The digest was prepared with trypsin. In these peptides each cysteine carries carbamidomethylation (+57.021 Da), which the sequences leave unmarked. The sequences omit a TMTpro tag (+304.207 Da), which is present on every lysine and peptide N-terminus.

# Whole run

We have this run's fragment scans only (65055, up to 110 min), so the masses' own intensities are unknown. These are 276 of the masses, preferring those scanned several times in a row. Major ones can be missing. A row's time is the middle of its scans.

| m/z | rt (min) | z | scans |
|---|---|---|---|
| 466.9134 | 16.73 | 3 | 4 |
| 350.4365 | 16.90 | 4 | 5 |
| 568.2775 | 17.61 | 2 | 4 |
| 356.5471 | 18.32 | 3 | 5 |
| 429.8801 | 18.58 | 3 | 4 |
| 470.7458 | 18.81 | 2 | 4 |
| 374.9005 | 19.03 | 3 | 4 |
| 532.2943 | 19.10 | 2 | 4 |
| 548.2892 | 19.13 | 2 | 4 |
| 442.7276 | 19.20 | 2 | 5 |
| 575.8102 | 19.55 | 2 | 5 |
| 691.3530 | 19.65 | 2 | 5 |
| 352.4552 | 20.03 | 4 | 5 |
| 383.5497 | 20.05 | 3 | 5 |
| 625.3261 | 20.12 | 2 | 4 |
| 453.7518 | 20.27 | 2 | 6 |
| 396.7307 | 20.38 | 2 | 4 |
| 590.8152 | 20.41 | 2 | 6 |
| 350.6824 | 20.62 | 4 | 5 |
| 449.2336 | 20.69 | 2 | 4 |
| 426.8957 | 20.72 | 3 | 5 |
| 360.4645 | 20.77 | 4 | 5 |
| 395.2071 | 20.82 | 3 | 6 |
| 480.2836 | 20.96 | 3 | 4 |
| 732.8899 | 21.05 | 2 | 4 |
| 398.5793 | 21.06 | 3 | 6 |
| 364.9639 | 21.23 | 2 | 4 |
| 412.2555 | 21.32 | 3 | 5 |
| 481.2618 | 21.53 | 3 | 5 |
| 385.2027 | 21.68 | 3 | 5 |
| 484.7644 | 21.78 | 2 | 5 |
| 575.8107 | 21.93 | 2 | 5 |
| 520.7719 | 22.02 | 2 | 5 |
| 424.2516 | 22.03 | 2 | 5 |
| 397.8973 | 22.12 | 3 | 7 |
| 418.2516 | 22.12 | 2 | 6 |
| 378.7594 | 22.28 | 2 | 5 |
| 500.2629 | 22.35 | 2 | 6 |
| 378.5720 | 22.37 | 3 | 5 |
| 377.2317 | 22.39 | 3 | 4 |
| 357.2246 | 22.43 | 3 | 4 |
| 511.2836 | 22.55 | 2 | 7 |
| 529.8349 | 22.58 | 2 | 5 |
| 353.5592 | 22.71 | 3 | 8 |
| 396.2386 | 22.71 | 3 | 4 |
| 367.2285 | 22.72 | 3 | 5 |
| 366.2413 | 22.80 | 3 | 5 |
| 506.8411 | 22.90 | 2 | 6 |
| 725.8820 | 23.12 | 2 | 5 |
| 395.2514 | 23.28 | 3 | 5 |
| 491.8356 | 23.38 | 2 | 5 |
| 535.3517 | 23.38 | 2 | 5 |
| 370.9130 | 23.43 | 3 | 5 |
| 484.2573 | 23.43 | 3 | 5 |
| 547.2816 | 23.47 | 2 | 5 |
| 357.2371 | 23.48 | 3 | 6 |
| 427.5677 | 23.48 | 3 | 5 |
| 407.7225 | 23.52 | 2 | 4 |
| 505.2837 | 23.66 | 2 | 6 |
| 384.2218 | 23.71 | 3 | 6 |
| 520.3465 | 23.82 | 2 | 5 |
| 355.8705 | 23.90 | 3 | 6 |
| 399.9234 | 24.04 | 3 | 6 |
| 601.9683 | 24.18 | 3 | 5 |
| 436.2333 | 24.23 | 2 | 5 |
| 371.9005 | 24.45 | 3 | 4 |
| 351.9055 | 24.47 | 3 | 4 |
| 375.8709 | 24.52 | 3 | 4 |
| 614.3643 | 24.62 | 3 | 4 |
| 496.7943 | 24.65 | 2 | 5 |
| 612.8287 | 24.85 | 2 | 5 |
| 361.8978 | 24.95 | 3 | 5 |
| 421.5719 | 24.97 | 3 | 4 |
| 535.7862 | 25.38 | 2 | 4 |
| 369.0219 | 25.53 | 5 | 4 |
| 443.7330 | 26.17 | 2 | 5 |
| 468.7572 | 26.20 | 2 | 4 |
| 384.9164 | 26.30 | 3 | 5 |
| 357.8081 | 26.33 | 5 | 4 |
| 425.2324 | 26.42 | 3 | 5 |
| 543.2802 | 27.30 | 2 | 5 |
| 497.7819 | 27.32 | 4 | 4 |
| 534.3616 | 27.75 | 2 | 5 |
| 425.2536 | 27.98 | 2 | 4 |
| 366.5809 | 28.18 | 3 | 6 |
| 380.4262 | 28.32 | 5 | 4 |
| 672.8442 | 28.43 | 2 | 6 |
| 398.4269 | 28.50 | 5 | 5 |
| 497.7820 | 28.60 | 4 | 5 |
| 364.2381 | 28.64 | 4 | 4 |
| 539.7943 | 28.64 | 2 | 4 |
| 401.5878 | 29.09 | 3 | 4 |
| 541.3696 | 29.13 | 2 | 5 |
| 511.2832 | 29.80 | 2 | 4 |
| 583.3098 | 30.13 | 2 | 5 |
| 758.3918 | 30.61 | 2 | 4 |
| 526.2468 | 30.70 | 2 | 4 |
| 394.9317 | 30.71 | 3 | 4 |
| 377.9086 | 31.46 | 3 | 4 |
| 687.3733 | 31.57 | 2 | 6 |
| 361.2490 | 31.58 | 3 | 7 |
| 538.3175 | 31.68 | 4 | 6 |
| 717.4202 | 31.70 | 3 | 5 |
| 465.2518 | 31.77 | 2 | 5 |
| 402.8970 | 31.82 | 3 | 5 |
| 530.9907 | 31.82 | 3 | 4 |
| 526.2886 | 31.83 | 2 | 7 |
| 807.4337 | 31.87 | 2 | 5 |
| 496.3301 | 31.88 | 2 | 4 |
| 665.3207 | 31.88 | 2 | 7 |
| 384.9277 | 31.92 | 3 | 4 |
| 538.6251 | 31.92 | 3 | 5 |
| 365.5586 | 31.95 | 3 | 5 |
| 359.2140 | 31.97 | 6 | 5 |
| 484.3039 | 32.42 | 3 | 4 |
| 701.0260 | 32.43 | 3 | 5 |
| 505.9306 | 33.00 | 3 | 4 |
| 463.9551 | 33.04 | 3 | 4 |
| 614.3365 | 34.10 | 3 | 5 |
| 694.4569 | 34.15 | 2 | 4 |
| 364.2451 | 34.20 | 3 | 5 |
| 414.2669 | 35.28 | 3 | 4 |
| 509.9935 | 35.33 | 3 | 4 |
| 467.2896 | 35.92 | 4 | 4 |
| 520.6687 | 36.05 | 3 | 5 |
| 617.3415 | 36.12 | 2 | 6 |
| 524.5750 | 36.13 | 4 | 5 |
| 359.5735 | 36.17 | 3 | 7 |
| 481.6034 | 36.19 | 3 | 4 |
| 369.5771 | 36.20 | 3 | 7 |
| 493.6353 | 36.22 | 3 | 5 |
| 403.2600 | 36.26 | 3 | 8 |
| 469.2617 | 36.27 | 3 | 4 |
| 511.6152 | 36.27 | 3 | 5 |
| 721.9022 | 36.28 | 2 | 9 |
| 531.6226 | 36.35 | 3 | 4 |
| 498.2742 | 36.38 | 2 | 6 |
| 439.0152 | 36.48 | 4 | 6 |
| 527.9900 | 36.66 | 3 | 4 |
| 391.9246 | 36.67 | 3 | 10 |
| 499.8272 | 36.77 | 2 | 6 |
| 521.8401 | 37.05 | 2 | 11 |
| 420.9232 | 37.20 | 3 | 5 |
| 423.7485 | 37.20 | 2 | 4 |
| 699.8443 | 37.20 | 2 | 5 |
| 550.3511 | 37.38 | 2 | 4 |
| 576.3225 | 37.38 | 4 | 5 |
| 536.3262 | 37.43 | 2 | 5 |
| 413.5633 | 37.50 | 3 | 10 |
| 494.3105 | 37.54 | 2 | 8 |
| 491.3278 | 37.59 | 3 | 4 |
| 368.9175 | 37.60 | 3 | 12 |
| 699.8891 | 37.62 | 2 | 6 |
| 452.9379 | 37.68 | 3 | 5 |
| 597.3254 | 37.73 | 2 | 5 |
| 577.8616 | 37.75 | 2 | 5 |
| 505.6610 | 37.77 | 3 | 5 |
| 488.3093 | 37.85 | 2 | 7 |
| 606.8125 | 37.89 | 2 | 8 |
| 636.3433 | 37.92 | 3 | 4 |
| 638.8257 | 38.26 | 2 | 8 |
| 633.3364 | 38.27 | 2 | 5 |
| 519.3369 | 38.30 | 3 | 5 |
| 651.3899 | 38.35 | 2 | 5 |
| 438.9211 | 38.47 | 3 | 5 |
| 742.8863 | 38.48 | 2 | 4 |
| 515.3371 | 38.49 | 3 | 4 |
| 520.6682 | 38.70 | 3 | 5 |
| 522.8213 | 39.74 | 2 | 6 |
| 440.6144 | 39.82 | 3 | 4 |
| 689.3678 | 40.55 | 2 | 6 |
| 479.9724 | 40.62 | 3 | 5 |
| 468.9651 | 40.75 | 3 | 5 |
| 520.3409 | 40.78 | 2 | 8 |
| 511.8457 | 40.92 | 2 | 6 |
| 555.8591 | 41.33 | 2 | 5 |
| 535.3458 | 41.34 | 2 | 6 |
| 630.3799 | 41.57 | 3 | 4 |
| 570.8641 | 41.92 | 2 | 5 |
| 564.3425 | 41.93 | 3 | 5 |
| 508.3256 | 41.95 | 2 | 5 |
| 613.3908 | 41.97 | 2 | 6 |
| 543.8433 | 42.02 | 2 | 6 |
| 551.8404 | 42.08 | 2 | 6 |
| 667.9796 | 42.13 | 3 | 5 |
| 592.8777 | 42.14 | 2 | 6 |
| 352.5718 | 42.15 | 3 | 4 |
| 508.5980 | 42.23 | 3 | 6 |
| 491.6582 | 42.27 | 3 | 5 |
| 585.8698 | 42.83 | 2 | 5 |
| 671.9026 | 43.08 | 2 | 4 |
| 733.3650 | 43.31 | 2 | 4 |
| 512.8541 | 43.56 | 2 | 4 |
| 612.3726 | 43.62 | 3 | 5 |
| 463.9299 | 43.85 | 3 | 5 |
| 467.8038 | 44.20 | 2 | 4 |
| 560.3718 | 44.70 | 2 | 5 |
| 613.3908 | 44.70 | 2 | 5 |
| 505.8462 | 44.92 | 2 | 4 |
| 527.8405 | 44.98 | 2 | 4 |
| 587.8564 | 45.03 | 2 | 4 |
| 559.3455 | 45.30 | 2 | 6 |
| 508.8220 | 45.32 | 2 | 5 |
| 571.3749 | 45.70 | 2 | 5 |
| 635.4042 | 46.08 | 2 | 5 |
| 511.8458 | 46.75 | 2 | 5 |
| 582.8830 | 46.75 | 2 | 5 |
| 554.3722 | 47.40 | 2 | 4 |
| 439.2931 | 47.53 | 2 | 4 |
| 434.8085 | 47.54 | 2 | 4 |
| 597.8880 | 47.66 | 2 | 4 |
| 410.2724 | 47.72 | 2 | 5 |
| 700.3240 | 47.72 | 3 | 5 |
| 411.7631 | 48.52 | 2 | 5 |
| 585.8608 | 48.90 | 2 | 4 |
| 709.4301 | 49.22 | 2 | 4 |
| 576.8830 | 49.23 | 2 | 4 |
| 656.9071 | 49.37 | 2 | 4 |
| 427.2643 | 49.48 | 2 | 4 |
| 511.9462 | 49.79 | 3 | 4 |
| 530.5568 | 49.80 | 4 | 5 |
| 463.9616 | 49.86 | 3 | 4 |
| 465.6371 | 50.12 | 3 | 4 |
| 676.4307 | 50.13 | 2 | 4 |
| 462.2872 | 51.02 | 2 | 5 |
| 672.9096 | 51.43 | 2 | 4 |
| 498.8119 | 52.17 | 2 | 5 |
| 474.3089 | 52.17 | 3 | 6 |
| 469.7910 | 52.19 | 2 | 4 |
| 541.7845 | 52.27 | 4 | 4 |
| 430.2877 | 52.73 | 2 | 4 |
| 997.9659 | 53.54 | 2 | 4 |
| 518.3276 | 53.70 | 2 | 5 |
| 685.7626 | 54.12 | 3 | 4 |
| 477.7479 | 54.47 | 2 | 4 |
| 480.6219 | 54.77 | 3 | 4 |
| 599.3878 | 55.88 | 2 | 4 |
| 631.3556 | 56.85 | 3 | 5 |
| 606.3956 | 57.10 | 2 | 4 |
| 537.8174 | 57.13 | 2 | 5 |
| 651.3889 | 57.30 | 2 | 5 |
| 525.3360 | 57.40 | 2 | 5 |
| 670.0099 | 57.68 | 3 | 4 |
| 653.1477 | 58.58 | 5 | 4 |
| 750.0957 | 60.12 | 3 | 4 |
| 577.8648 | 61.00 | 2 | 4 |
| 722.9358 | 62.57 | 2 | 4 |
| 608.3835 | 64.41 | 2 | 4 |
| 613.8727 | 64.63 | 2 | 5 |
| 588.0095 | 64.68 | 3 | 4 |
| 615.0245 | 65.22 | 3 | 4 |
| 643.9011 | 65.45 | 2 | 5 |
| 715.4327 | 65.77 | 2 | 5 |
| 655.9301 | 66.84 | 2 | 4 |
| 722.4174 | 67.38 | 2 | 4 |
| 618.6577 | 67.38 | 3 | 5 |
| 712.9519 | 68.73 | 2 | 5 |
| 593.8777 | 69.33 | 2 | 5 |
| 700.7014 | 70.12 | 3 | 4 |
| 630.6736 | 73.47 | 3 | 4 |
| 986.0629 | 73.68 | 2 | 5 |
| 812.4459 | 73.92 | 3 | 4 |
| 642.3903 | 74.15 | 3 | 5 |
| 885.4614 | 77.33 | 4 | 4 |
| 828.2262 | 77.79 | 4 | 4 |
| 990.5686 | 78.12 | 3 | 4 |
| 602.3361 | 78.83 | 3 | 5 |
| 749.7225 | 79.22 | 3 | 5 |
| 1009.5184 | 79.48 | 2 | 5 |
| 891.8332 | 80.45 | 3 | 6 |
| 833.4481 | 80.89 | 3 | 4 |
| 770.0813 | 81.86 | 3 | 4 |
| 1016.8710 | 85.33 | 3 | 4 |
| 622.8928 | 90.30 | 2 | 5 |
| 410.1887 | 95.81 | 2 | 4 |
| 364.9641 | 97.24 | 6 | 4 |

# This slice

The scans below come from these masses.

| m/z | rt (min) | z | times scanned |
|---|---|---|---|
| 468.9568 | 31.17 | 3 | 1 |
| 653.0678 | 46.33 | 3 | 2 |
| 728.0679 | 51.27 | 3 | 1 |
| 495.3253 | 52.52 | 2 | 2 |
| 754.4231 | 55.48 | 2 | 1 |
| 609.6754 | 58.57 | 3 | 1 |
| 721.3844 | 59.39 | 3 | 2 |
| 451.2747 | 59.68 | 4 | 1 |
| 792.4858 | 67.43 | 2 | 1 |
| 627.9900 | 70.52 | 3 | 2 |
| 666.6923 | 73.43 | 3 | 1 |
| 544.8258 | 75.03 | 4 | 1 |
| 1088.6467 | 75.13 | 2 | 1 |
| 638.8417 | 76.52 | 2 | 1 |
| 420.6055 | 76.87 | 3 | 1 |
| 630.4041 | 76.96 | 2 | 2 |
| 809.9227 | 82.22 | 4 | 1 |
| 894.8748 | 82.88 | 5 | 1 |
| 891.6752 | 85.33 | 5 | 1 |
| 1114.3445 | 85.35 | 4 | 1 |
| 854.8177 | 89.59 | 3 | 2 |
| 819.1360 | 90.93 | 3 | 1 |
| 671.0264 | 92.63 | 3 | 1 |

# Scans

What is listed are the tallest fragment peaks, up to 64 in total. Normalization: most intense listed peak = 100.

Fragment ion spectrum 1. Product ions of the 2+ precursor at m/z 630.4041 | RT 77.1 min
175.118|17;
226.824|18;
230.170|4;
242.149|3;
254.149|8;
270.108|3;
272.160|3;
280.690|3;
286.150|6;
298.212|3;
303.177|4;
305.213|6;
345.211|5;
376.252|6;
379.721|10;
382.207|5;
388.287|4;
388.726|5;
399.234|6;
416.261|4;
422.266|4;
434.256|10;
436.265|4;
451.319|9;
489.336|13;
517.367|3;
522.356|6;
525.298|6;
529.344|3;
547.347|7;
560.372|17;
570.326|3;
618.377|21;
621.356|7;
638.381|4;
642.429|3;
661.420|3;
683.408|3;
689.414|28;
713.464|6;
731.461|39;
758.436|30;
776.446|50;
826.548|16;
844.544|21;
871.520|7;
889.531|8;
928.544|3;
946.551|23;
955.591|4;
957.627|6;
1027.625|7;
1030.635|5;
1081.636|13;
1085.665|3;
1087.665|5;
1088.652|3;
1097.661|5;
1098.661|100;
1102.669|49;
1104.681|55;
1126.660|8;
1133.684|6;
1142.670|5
Peaks accounted for: y1 +R = 175.12, y2 +Q = 303.18, y3 +L = 416.26, y4 +I = 529.34, y5 +L = 642.43, y6 +A = 713.46, y7 +I = 826.55, b1 +E = 434.26, b3 +IA = 618.38, b4 +L = 731.46, b5 +I = 844.54, b6 +L = 957.63, y2-NH3 = 286.15, y3-NH3 = 399.23, int IAL = 298.21, cleaved tag = 305.21
First choice: EIALILQR (0.50); else EIAIILQR (0.50)
Leucine and isoleucine cannot be told apart here.

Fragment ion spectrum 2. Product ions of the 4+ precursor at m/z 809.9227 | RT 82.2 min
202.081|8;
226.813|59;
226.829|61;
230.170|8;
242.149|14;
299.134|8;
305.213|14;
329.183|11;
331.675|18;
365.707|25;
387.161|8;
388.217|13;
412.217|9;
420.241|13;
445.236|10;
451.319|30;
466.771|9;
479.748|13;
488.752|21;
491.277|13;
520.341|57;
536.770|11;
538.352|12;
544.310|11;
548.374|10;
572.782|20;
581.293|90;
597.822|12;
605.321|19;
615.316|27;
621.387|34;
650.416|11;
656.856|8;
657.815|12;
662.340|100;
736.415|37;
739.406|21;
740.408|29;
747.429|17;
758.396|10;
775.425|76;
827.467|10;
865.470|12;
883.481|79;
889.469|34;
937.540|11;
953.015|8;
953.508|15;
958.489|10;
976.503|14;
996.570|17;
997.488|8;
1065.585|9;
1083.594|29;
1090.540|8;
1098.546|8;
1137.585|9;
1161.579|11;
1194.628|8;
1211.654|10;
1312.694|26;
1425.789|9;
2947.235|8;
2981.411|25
Peaks accounted for: y1 +K = 451.32, y2 +S = 538.35, b1 +D = 420.24, b2 +A = 491.28, b3 +N = 605.32, b4 +G = 662.34, b5 +I = 775.43, b6 +N = 889.47, b7 +S = 976.50, b8 +N = 1090.54, b9 +A = 1161.58, y2-H2O = 520.34, b5-NH3 = 758.40, b7-H2O = 958.49, a5 = 747.43, int SLQ = 329.18, int NSNA = 387.16, cleaved tag = 305.21
First choice: DANGINSNATSASLQLTQTLFDMSK at M+1 (0.75); else DANGINSNATSASLQLTQ[Deamidated]TLFDMSK (0.10); else DANGINSNATSASLQ[Deamidated]LTQTLFDMSK (0.05)
The extra dalton could be deamidation or an isotope peak.

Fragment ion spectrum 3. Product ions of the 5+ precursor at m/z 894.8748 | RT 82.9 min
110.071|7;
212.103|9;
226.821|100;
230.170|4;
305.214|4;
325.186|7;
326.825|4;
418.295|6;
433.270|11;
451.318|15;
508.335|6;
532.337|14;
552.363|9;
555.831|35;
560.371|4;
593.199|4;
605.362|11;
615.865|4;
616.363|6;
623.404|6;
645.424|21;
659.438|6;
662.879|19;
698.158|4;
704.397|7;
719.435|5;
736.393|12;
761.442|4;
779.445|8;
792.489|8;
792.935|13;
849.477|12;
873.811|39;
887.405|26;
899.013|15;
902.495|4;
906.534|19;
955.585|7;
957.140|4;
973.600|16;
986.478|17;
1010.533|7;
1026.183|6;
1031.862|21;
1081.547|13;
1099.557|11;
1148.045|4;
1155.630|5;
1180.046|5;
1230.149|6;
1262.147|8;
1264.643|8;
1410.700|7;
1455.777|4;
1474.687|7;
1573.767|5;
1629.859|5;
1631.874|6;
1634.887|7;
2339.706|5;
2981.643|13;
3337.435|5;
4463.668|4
Peaks accounted for: y1 +K = 451.32, y2 +T = 552.36, y3 +A = 623.40, y21+++ = 1031.86, b1 +Q = 433.27, b2 +V = 532.34, b3 +I = 645.42, b4 +F = 792.49, b5 +N = 906.53, cleaved tag = 305.21
First choice: QVIFNPNLFPYENM[Oxidation]EGKIDRPEEYADIATK (0.90)

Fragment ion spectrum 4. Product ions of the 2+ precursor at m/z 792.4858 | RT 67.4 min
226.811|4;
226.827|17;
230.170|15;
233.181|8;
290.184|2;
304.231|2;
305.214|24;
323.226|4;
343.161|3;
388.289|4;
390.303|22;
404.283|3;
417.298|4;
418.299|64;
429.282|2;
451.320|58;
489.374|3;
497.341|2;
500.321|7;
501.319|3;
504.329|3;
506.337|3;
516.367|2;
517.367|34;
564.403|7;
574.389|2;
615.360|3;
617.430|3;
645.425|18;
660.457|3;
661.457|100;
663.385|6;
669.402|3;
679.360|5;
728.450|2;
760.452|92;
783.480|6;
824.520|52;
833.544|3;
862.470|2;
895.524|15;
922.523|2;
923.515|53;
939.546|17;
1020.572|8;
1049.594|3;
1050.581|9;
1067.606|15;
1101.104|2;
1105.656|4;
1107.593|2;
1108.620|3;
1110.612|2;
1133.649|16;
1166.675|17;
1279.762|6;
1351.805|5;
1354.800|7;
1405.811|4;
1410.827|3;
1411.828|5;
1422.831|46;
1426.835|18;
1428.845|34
Peaks accounted for: y1 +K = 451.32, y2 +I = 564.40, y3 +P = 661.46, y4 +Y = 824.52, y5 +D = 939.55, y6 +Q = 1067.61, y7 +V = 1166.68, b1 +L = 418.30, b2 +V = 517.37, b3 +Q = 645.43, b4 +D = 760.45, b5 +Y = 923.52, b6 +P = 1020.57, b7 +I = 1133.65, y5-NH3 = 922.52, y6-H2O = 1049.59, y6-NH3 = 1050.58, a1 = 390.30, a2 = 489.37, a3 = 617.43, a5 = 895.52, a7 = 1105.66, parent-H2O++ = 783.48, int VQD = 343.16, cleaved tag = 305.21
First choice: LVQDYPIK (0.99)

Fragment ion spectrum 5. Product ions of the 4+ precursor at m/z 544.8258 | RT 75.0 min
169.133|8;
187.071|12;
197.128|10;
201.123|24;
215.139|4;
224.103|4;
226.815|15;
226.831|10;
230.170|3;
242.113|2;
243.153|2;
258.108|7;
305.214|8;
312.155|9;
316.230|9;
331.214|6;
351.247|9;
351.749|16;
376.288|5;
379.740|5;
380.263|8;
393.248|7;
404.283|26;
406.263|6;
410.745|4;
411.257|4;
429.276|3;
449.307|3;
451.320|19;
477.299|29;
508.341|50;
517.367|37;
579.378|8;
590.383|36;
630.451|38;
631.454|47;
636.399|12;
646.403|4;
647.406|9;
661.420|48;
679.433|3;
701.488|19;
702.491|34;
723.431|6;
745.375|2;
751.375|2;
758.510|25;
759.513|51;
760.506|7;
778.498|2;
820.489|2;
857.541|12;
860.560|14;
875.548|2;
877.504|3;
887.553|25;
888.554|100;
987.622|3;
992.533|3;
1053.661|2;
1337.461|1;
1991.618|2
Peaks accounted for: y1 +K = 451.32, y2 +G = 508.34, y3 +A = 579.38, y4 +G = 636.40, y5 +S = 723.43, y6 +P = 820.49, y6++ = 410.75, y7 +G = 877.50, y8 +D = 992.53, b1 +T = 406.26, b2 +A = 477.30, b3 +I = 590.38, b4 +A = 661.42, b6 +PV = 857.54, b8-H2O = 1053.66, a2 = 449.31, int GPS-H2O = 224.10, int GPS = 242.11, int PVIT = 411.26, cleaved tag = 305.21
First choice: TAIAPVITIDGPSGAGK (0.99)
Probable second peptide in the scan: SLAAIPVEVK, 3+, precursor 545.68. Ions: b4 = 647.41, y3 = 679.43, y4 = 778.50, y5 = 875.55

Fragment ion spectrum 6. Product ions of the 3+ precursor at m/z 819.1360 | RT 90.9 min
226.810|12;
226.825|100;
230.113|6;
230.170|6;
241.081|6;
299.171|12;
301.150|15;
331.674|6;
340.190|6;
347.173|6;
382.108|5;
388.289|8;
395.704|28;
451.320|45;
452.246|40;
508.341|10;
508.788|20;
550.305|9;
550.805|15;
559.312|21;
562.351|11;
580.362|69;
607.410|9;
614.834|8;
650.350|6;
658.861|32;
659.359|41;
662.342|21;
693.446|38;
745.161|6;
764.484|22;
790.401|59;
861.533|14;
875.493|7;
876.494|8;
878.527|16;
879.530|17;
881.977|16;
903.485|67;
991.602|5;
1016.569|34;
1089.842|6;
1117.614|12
Peaks accounted for: y1 +K = 451.32, y2 +E = 580.36, y3 +I = 693.45, y4 +A = 764.48, y5 +N = 878.53, y6 +L = 991.60, b3 +NQD = 662.34, b4 +Q = 790.40, b5 +L = 903.49, b6 +I = 1016.57, b7 +T = 1117.61, y2-H2O = 562.35, a5 = 875.49, int TQ = 230.11, int LNA = 299.17, int TQA = 301.15, int QAF = 347.17, a5 13C = 876.49, y5 13C = 879.53
First choice: NQDQLITQAFLNAIEK at M+1 (0.99)

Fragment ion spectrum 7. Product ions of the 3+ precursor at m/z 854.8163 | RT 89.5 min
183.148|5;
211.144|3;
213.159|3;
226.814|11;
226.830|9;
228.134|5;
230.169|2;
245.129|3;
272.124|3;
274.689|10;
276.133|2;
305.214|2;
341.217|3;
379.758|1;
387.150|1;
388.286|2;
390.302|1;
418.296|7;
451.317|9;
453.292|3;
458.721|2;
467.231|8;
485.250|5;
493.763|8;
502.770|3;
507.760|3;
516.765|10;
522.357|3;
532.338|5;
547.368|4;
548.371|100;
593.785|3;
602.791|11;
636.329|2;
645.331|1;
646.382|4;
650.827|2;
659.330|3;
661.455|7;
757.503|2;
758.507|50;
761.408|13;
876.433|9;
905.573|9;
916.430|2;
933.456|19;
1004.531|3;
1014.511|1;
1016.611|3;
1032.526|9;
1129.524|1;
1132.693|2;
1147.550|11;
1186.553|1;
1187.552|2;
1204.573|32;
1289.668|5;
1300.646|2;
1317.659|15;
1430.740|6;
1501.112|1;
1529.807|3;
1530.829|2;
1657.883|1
Peaks accounted for: y1 +K = 451.32, y2 +P = 548.37, y2++ = 274.69, y3 +L = 661.46, y4 +P = 758.51, y4++ = 379.76, y5 +F = 905.57, y5++ = 453.29, y7 +VQ = 1132.69, b1 +L = 418.30, b2 +N = 532.34, b3 +N = 646.38, b4 +D = 761.41, b5 +N[Deamidated] = 876.43, b6 +G = 933.46, b7 +V = 1032.53, b8 +D = 1147.55, b9 +G = 1204.57, b10 +I = 1317.66, b11 +L = 1430.74, b12 +V = 1529.81, y6-NH3 = 1016.61, b6-NH3 = 916.43, b7-H2O = 1014.51, b9-H2O = 1186.55, b9-NH3 = 1187.55, a1 = 390.30, a7 = 1004.53, a10 = 1289.67, int PL-CO = 183.15, int PL = 211.14, int LV = 213.16, int VQ = 228.13, int FP = 245.13, int N[Deamidated]GV = 272.12, int QF = 276.13, int LVQ = 341.22, int DN[Deamidated]GV = 387.15, cleaved tag = 305.21
First choice: LNNDN[Deamidated]GVDGILVQFPLPK (0.99)

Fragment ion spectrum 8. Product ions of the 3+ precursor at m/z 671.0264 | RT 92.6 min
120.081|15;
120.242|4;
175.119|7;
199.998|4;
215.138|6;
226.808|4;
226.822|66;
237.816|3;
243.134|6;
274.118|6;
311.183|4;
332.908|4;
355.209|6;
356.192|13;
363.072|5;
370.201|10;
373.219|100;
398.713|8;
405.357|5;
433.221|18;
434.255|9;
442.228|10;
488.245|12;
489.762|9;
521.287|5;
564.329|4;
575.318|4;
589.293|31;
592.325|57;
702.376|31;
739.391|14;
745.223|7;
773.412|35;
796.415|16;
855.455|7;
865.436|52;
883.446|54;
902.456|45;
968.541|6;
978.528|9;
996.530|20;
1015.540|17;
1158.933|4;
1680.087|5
Peaks accounted for: y1 +R = 175.12, y3 +PT = 373.22, y4 +D = 488.25, y5 +T = 589.29, y6 +I = 702.38, y7 +A = 773.41, y8 +E = 902.46, y9 +L = 1015.54, b1 +E = 434.26, b2 +S = 521.29, b3 +A = 592.33, b4 +F = 739.39, b5 +G = 796.42, b6 +S = 883.45, b7 +L = 996.53, y3-H2O = 355.21, y3-NH3 = 356.19, b6-H2O = 865.44, b7-H2O = 978.53, a3 = 564.33, a6 = 855.46, a7 = 968.54, int IT = 215.14, int LE = 243.13, immonium F = 120.08
First choice: ESAFGSLLEAITDPTR (0.99)

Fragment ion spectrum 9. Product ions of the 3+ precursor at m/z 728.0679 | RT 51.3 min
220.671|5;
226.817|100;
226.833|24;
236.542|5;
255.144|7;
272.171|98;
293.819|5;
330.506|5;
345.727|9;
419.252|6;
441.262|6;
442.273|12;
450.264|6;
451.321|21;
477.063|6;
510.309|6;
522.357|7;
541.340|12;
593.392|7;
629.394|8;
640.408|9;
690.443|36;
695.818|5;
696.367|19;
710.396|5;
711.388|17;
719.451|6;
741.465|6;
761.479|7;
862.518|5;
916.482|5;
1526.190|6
Peaks accounted for: y1 +K = 451.32, y2 +A = 522.36, y3 +A = 593.39, y4 +P = 690.44, y4++ = 345.73, y5 +A = 761.48, y6 +T = 862.52, b1 +H = 442.27, b2 +V = 541.34, b3 +V = 640.41, b4 +T = 741.47, b6++ +TG = 450.26, b6-H2O++ = 441.26
First choice: HVVTTGFCNTAPAAK (0.99)

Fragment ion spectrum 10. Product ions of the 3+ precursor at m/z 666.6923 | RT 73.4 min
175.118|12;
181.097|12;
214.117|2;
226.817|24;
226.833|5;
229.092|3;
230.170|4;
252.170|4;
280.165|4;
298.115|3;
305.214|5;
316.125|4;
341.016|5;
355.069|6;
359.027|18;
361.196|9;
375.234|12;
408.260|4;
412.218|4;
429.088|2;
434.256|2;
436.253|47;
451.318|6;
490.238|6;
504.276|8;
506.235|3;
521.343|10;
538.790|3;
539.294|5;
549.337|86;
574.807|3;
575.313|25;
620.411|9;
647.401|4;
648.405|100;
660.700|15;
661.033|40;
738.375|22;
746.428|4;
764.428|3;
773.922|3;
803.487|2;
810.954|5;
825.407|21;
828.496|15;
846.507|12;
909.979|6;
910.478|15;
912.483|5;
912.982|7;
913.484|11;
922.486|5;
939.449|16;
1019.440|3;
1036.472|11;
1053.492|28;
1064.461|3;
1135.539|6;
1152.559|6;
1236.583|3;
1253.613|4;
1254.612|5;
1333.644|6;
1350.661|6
Peaks accounted for: y1 +R = 175.12, y3 +SL = 375.23, y4 +E = 504.28, y5 +A = 575.31, y6 +Y = 738.38, y7 +S = 825.41, y8 +N = 939.45, y9 +N = 1053.49, y10 +V = 1152.56, y11 +T = 1253.61, y12 +P = 1350.66, b1 +M = 436.25, b2 +I = 549.34, b3 +V = 648.41, b5 +PT = 846.51, y9-NH3 = 1036.47, y10-NH3 = 1135.54, y11-NH3 = 1236.58, y12-NH3 = 1333.64, b5-H2O = 828.50, a1 = 408.26, a2 = 521.34, a3 = 620.41, int VN = 214.12, int NN = 229.09, int NNS-H2O = 298.12, int NNS = 316.13, int PTVN = 412.22, cleaved tag = 305.21, y11 13C = 1254.61
First choice: MIVPTVNNSYAESLR (0.99)

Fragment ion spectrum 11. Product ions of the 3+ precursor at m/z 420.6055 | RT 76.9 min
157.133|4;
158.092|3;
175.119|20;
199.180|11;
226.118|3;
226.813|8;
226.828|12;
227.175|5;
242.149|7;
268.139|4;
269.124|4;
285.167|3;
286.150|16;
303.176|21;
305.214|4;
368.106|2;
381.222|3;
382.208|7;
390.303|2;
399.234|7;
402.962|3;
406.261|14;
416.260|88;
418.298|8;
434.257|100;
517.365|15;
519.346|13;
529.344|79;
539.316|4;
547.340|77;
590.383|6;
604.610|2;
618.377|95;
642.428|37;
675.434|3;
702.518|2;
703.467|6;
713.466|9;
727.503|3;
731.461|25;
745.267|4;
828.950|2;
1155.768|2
Peaks accounted for: y1 +R = 175.12, y2 +Q = 303.18, y3 +L = 416.26, y4 +I = 529.34, y5 +L = 642.43, y6 +A = 713.47, b1 +E = 434.26, b2 +I = 547.34, b3 +A = 618.38, b4 +L = 731.46, y1-NH3 = 158.09, y2-H2O = 285.17, y2-NH3 = 286.15, y3-NH3 = 399.23, a1 = 406.26, a2 = 519.35, a3 = 590.38, a4 = 703.47, int LI-CO = 199.18, int LI = 227.18, int LQ = 242.15, cleaved tag = 305.21
First choice: EIALILQR (0.50); else EIAIILQR (0.50)
Leucine and isoleucine cannot be told apart here.

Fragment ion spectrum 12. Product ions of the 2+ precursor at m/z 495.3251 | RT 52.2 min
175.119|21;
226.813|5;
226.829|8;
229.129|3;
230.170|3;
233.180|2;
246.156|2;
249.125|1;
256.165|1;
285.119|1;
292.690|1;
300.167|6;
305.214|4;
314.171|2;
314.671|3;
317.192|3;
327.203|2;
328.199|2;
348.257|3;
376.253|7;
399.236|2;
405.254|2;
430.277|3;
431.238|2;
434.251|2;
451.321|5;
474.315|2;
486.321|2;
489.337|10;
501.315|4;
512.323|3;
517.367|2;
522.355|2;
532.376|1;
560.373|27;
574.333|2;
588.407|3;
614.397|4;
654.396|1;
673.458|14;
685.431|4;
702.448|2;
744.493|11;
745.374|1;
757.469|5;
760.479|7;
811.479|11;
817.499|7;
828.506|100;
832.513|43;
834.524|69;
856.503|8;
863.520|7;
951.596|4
Peaks accounted for: y1 +R = 175.12, y2 +A = 246.16, y3 +A = 317.19, y4 +I = 430.28, y5 +A = 501.32, y6 +L = 614.40, b1 +A = 376.25, b2 +L = 489.34, b3 +A = 560.37, b4 +I = 673.46, b5 +A = 744.49, y2-NH3 = 229.13, y3-NH3 = 300.17, a1 = 348.26, a3 = 532.38, parent-H2O++ = 486.32, int AIA = 256.17, int AIAA = 327.20, cleaved tag = 305.21
First choice: ALAIAAR (0.99)

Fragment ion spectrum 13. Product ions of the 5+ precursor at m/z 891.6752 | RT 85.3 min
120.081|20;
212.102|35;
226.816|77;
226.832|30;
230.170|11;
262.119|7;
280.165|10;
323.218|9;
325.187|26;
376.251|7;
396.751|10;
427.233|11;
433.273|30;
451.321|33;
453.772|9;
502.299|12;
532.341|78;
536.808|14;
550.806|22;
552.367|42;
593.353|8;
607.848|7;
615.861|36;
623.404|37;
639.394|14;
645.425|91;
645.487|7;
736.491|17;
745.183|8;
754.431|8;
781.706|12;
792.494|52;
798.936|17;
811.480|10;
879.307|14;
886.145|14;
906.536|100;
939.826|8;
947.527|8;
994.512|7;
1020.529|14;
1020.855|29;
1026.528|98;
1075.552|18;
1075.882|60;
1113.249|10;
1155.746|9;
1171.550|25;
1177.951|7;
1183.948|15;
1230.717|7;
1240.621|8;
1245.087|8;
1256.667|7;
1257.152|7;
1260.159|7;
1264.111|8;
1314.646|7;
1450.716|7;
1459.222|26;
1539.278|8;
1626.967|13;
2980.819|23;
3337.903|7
Compared with scan 3, this peptide measures about 16.00 Da lighter. Shared peaks include scan 3's b1, b2, b3, b4, b5, y1, y2 and y3. Moved by the same mass, divided by the ion's charge: scan 3's y21+++ to 1026.53.
Peaks accounted for: y1 +K = 451.32, y2 +T = 552.37, y3 +A = 623.40, y4 +I = 736.49, y11++ = 798.94, y19+++ = 939.83, y21++ +PY = 1539.28, y21+++ = 1026.53, y22+++ +F = 1075.55, y23+++ +L = 1113.25, b1 +Q = 433.27, b2 +V = 532.34, b3 +I = 645.43, b4 +F = 792.49, b5 +N = 906.54, b8 +PNL = 1230.72, int NP = 212.10, int FN = 262.12, int PNL = 325.19, immonium F = 120.08, y22+++ 13C = 1075.88
First choice: QVIFNPNLFPYENMEGKIDRPEEYADIATK (0.90)

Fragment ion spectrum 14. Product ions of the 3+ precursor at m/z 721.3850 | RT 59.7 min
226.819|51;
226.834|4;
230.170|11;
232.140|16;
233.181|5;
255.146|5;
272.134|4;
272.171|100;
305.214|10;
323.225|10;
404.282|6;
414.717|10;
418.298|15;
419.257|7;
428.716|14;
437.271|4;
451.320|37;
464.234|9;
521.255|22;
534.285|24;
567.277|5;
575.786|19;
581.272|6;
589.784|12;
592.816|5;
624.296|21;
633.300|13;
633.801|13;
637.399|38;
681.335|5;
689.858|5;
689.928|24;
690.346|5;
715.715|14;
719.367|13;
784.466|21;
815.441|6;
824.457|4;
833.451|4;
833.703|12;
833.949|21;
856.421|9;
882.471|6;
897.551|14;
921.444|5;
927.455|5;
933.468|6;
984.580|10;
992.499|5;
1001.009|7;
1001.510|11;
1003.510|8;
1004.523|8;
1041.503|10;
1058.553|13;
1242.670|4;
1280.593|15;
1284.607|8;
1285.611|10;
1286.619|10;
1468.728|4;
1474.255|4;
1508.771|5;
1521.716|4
Peaks accounted for: y1 +K = 451.32, y2 +W = 637.40, y3 +F = 784.47, y4 +L = 897.55, y5 +S = 984.58, b1 +N = 419.26, b2 +N[Deamidated] = 534.29, b5 +AGG = 719.37, b6 +H = 856.42, b6++ = 428.72, b7 +A = 927.46, b7++ = 464.23, b8 +N = 1041.50, b8++ = 521.26, b9++ +H = 589.78, b10++ +S = 633.30, b9-NH3++ = 581.27, b10-H2O++ = 624.30, b11-NH3++ = 681.34, parent-NH3+++ = 715.72, cleaved tag = 305.21, b10++ 13C = 633.80
First choice: NN[Deamidated]AGGHANHSLFWK (0.95)

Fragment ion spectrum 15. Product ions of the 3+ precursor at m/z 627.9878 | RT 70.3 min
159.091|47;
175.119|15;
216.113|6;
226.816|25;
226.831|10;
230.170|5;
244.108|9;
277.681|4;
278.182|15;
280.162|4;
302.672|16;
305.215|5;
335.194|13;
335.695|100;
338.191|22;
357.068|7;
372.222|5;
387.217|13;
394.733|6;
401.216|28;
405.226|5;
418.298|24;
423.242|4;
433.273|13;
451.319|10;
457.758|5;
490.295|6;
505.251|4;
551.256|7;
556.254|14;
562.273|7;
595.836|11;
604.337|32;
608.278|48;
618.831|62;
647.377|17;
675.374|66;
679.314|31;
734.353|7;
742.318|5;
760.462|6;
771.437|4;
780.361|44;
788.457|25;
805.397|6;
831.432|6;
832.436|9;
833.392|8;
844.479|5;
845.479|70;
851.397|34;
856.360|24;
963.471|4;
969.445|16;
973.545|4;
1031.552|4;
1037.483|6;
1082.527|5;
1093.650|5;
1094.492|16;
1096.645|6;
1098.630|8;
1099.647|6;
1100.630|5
Peaks accounted for: y1 +R = 175.12, y5 = 551.26, y6 +G = 608.28, y7 +A = 679.31, y8 +T = 780.36, y9 +A = 851.40, y10 +W = 1037.48, y11 +G = 1094.49, b1 +Q = 433.27, b2 +G = 490.30, b3 +N = 604.34, b4 +A = 675.37, b5 +L = 788.46, b6 +G = 845.48, b7 +W = 1031.55, y9-H2O = 833.39, b5-NH3 = 771.44, a4 = 647.38, a5 = 760.46, int GW-CO = 216.11, int GW = 244.11, immonium W = 159.09, cleaved tag = 305.22
First choice: QGNALGWATAGGS[Formyl]GFR (0.85)

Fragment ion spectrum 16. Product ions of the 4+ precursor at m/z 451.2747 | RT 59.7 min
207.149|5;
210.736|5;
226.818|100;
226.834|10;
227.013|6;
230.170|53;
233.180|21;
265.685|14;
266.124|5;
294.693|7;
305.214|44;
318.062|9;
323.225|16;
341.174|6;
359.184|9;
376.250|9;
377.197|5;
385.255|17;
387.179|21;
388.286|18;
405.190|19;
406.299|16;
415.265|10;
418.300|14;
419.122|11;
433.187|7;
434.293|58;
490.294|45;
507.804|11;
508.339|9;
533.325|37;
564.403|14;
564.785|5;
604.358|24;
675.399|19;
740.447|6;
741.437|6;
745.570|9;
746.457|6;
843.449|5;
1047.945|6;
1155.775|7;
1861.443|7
Peaks accounted for: y2 +IK = 564.40, y4++ +HQ = 415.27, y6++ +GQ = 507.80, b1 +L = 418.30, b2 +D = 533.33, b3 +A = 604.36, b4 +A = 675.40, y1-NH3 = 434.29, cleaved tag = 305.21
First choice: LDAALGQHQIK (0.99)

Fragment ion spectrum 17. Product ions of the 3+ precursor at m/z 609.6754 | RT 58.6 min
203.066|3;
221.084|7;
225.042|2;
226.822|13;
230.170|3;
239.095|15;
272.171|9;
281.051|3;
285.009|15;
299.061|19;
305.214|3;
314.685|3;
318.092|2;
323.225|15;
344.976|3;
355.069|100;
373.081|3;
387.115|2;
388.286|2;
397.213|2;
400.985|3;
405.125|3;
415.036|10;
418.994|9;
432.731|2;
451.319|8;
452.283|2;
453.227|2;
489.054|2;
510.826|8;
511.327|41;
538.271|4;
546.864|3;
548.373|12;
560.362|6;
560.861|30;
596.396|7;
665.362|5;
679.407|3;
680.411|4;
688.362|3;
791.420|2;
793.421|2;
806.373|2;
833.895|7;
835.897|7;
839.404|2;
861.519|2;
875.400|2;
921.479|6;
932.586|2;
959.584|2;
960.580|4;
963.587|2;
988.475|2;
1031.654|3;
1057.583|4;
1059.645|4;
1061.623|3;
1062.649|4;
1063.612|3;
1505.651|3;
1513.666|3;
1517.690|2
Peaks accounted for: y1 +K = 451.32, y2 +P = 548.37, b3 +CTV = 665.36, b4 +Q = 793.42, b6 +AG = 921.48, cleaved tag = 305.21
First choice: CTVQAGLMNPK (0.90)

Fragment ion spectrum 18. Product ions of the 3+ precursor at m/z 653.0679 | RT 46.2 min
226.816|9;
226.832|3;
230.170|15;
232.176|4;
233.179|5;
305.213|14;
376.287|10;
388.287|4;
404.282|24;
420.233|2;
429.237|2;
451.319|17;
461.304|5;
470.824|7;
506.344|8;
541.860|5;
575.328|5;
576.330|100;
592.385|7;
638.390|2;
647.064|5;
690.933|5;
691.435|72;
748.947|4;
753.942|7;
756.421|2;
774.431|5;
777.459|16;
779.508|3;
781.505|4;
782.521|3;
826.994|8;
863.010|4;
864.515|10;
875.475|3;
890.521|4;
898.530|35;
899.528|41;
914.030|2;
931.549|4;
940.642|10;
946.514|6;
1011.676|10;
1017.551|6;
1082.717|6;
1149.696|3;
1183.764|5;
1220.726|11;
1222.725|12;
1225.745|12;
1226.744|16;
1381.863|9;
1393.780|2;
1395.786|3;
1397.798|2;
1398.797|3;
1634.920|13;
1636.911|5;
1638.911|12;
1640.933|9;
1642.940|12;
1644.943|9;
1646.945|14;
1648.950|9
Peaks accounted for: y1 +K = 451.32, y3 +GK = 940.64, y3++ = 470.82, y4 +A = 1011.68, y4++ = 506.34, y5 +A = 1082.72, y5++ = 541.86, y6 +T = 1183.76, y6++ = 592.39, y8 +PT = 1381.86, y8++ = 691.44, y9++ +D = 748.95, y10++ +G = 777.46, b1 +V = 404.28, b2 +G = 461.30, b3 +D = 576.33, b5 +PT = 774.43, b6 +T = 875.48, b7 +A = 946.51, b8 +A = 1017.55, b10++ +GK = 753.94, b5-H2O = 756.42, a1 = 376.29, parent-H2O+++ = 647.06, cleaved tag = 305.21
First choice: VGDPTTAAGKK (0.99)

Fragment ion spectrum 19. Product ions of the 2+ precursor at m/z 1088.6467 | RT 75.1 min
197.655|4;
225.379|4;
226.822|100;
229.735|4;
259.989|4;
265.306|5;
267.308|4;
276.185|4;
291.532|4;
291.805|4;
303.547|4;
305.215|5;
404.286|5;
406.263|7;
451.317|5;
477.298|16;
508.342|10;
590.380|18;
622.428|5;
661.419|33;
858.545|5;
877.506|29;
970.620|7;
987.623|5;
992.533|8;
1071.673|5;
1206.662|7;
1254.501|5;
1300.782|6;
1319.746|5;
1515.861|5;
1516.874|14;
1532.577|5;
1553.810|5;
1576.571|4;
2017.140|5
Same neutral mass as scan 5, in a different charge state and at about the same time. The peaks in common include that scan's b1, b2, b3, b4, y1, y2, y7 and y8.
Peaks accounted for: y1 +K = 451.32, y2 +G = 508.34, y7 = 877.51, y8 +D = 992.53, y10 +TI = 1206.66, y11 +I = 1319.75, y13 +PV = 1515.86, b1 +T = 406.26, b2 +A = 477.30, b3 +I = 590.38, b4 +A = 661.42, b7 +PVI = 970.62, b8 +T = 1071.67, cleaved tag = 305.22
First choice: TAIAPVITIDGPSGAGK (0.99)

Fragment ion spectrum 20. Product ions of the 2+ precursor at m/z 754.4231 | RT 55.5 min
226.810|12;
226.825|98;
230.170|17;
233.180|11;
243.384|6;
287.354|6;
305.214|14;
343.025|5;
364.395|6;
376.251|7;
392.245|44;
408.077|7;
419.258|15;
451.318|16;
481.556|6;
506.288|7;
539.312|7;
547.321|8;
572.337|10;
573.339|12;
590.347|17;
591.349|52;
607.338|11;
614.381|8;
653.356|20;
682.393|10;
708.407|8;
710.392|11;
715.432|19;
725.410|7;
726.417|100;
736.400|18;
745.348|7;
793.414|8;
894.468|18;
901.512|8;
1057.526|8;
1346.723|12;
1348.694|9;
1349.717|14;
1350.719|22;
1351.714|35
Peaks accounted for: y1 +K = 451.32, y2 +Y = 614.38, y3 +T = 715.43, y4 +W = 901.51, b1 +N = 419.26, b2 +S = 506.29, b3 +T = 607.34, b4 +W = 793.41, b5 +T = 894.47, b6 +Y = 1057.53, cleaved tag = 305.21
First choice: NSTWTYK (0.99)

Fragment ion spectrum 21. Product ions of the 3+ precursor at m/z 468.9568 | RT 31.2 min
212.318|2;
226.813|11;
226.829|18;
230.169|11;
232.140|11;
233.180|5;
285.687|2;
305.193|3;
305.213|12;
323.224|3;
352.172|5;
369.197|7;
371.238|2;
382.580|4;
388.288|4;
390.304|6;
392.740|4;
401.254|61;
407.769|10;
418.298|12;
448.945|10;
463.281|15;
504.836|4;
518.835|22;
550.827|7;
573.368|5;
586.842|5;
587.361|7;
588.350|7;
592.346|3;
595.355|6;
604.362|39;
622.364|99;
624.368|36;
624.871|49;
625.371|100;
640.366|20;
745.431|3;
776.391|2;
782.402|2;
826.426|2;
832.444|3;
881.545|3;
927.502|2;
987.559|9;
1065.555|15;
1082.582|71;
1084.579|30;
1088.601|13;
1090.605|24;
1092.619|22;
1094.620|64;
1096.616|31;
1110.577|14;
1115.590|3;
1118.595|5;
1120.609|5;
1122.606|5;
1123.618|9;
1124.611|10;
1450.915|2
Peaks accounted for: y2 +GR = 232.14, y3 +H = 369.20, y4++ +K = 401.25, y6 +AD = 987.56, b1 +I = 418.30, b3 +AD = 604.36, b4++ +K = 518.84, b5++ +H = 587.36, y3-NH3 = 352.17, y4-NH3++ = 392.74, a1 = 390.30, parent-NH3+++ = 463.28, cleaved tag = 305.21
First choice: IADKHGR (0.90)

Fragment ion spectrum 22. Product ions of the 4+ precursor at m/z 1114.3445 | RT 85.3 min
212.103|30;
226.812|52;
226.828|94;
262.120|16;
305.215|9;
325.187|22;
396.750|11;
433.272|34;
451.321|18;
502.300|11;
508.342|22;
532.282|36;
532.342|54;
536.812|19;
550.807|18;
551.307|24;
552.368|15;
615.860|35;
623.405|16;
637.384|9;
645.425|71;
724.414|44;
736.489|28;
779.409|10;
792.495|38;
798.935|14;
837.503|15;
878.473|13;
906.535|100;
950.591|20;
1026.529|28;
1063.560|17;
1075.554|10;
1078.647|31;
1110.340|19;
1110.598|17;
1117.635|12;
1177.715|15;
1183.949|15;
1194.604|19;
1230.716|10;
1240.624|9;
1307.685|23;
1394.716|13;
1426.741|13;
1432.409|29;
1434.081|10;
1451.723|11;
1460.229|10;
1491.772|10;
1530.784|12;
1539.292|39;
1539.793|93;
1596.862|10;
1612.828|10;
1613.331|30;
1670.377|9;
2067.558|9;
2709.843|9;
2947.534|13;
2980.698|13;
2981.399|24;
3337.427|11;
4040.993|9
The same neutral mass as scan 13, in a different charge state and at about the same time. Recurring here: scan 13's y1, y2, y3, y4, y11++, y21++, y21+++ and y22+++.
Peaks accounted for: y1 +K = 451.32, y2 +T = 552.37, y3 +A = 623.41, y4 +I = 736.49, y11 = 1596.86, y11++ = 798.94, y21++ = 1539.29, y21+++ = 1026.53, y22++ +F = 1612.83, y22+++ = 1075.55, b1 +Q = 433.27, b2 +V = 532.34, b3 +I = 645.43, b4 +F = 792.50, b5 +N = 906.54, b7 +PN = 1117.64, b8 +L = 1230.72, y21-NH3++ = 1530.78, int PNL = 325.19, cleaved tag = 305.22, y21++ 13C = 1539.79, y22++ 13C = 1613.33
First choice: QVIFNPNLFPYENMEGKIDRPEEYADIATK (0.90)

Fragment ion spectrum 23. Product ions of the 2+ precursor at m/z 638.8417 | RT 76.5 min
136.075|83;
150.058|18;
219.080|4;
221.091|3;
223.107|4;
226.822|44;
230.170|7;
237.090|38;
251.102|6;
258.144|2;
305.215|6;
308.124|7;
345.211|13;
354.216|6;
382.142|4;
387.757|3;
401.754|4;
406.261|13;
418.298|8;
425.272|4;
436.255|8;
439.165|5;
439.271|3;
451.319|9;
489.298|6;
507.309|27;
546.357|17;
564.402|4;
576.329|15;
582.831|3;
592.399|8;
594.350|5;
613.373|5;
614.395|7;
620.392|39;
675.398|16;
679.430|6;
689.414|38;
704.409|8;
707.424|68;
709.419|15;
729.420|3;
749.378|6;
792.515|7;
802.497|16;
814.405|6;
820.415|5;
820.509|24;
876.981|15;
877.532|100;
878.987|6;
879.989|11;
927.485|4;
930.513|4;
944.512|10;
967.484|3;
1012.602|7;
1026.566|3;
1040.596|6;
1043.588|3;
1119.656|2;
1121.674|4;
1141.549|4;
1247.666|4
Peaks accounted for: y1 +M = 150.06, y2 +S = 237.09, b1 +T = 406.26, b2 +T = 507.31, b3 +L = 620.39, b4 +S = 707.42, b5 +L = 820.51, b6 +G = 877.53, b7 +Y = 1040.60, y2-H2O = 219.08, y3-H2O = 382.14, y4-H2O = 439.17, b2-H2O = 489.30, b4-H2O = 689.41, b5-H2O = 802.50, a3 = 592.40, a4 = 679.43, a5 = 792.52, a7 = 1012.60, int GY = 221.09, int YS-CO = 223.11, int YS = 251.10, int SLG = 258.14, int GYS = 308.12, immonium Y = 136.08, cleaved tag = 305.22
First choice: TTLSLGYSM (0.99)
Probable second peptide in the scan: LQYYVNTDQLVVR, 3+, precursor 639.03. Ions: b2 = 546.36, y5 = 614.40, b3 = 709.42, y6 = 729.42, y8 = 944.51, y9 = 1043.59

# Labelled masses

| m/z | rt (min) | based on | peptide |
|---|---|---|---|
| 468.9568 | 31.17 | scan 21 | IADKHGR |
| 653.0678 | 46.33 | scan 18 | VGDPTTAAGKK |
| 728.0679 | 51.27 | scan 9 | HVVTTGFCNTAPAAK |
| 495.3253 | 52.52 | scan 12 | ALAIAAR |
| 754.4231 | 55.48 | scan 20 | NSTWTYK |
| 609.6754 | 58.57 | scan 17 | CTVQAGLMNPK |
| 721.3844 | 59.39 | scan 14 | NN[Deamidated]AGGHANHSLFWK |
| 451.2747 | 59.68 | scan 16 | LDAALGQHQIK |
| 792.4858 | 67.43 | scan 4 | LVQDYPIK |
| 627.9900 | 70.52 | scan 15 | QGNALGWATAGGS[Formyl]GFR |
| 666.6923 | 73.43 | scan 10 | MIVPTVNNSYAESLR |
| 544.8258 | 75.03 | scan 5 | TAIAPVITIDGPSGAGK |
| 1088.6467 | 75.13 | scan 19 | TAIAPVITIDGPSGAGK |
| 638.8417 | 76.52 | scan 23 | TTLSLGYSM |
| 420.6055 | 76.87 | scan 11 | EIALILQR (I or L uncertain) |
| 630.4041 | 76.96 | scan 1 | EIALILQR (I or L uncertain) |
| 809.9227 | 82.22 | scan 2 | DANGINSNATSASLQLTQTLFDMSK at M+1 (uncertain) |
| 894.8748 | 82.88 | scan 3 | QVIFNPNLFPYENM[Oxidation]EGKIDRPEEYADIATK |
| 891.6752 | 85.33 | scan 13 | QVIFNPNLFPYENMEGKIDRPEEYADIATK |
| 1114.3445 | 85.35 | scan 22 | QVIFNPNLFPYENMEGKIDRPEEYADIATK |
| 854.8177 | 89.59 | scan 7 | LNNDN[Deamidated]GVDGILVQFPLPK |
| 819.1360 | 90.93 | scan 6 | NQDQLITQAFLNAIEK at M+1 |
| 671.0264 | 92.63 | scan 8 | ESAFGSLLEAITDPTR |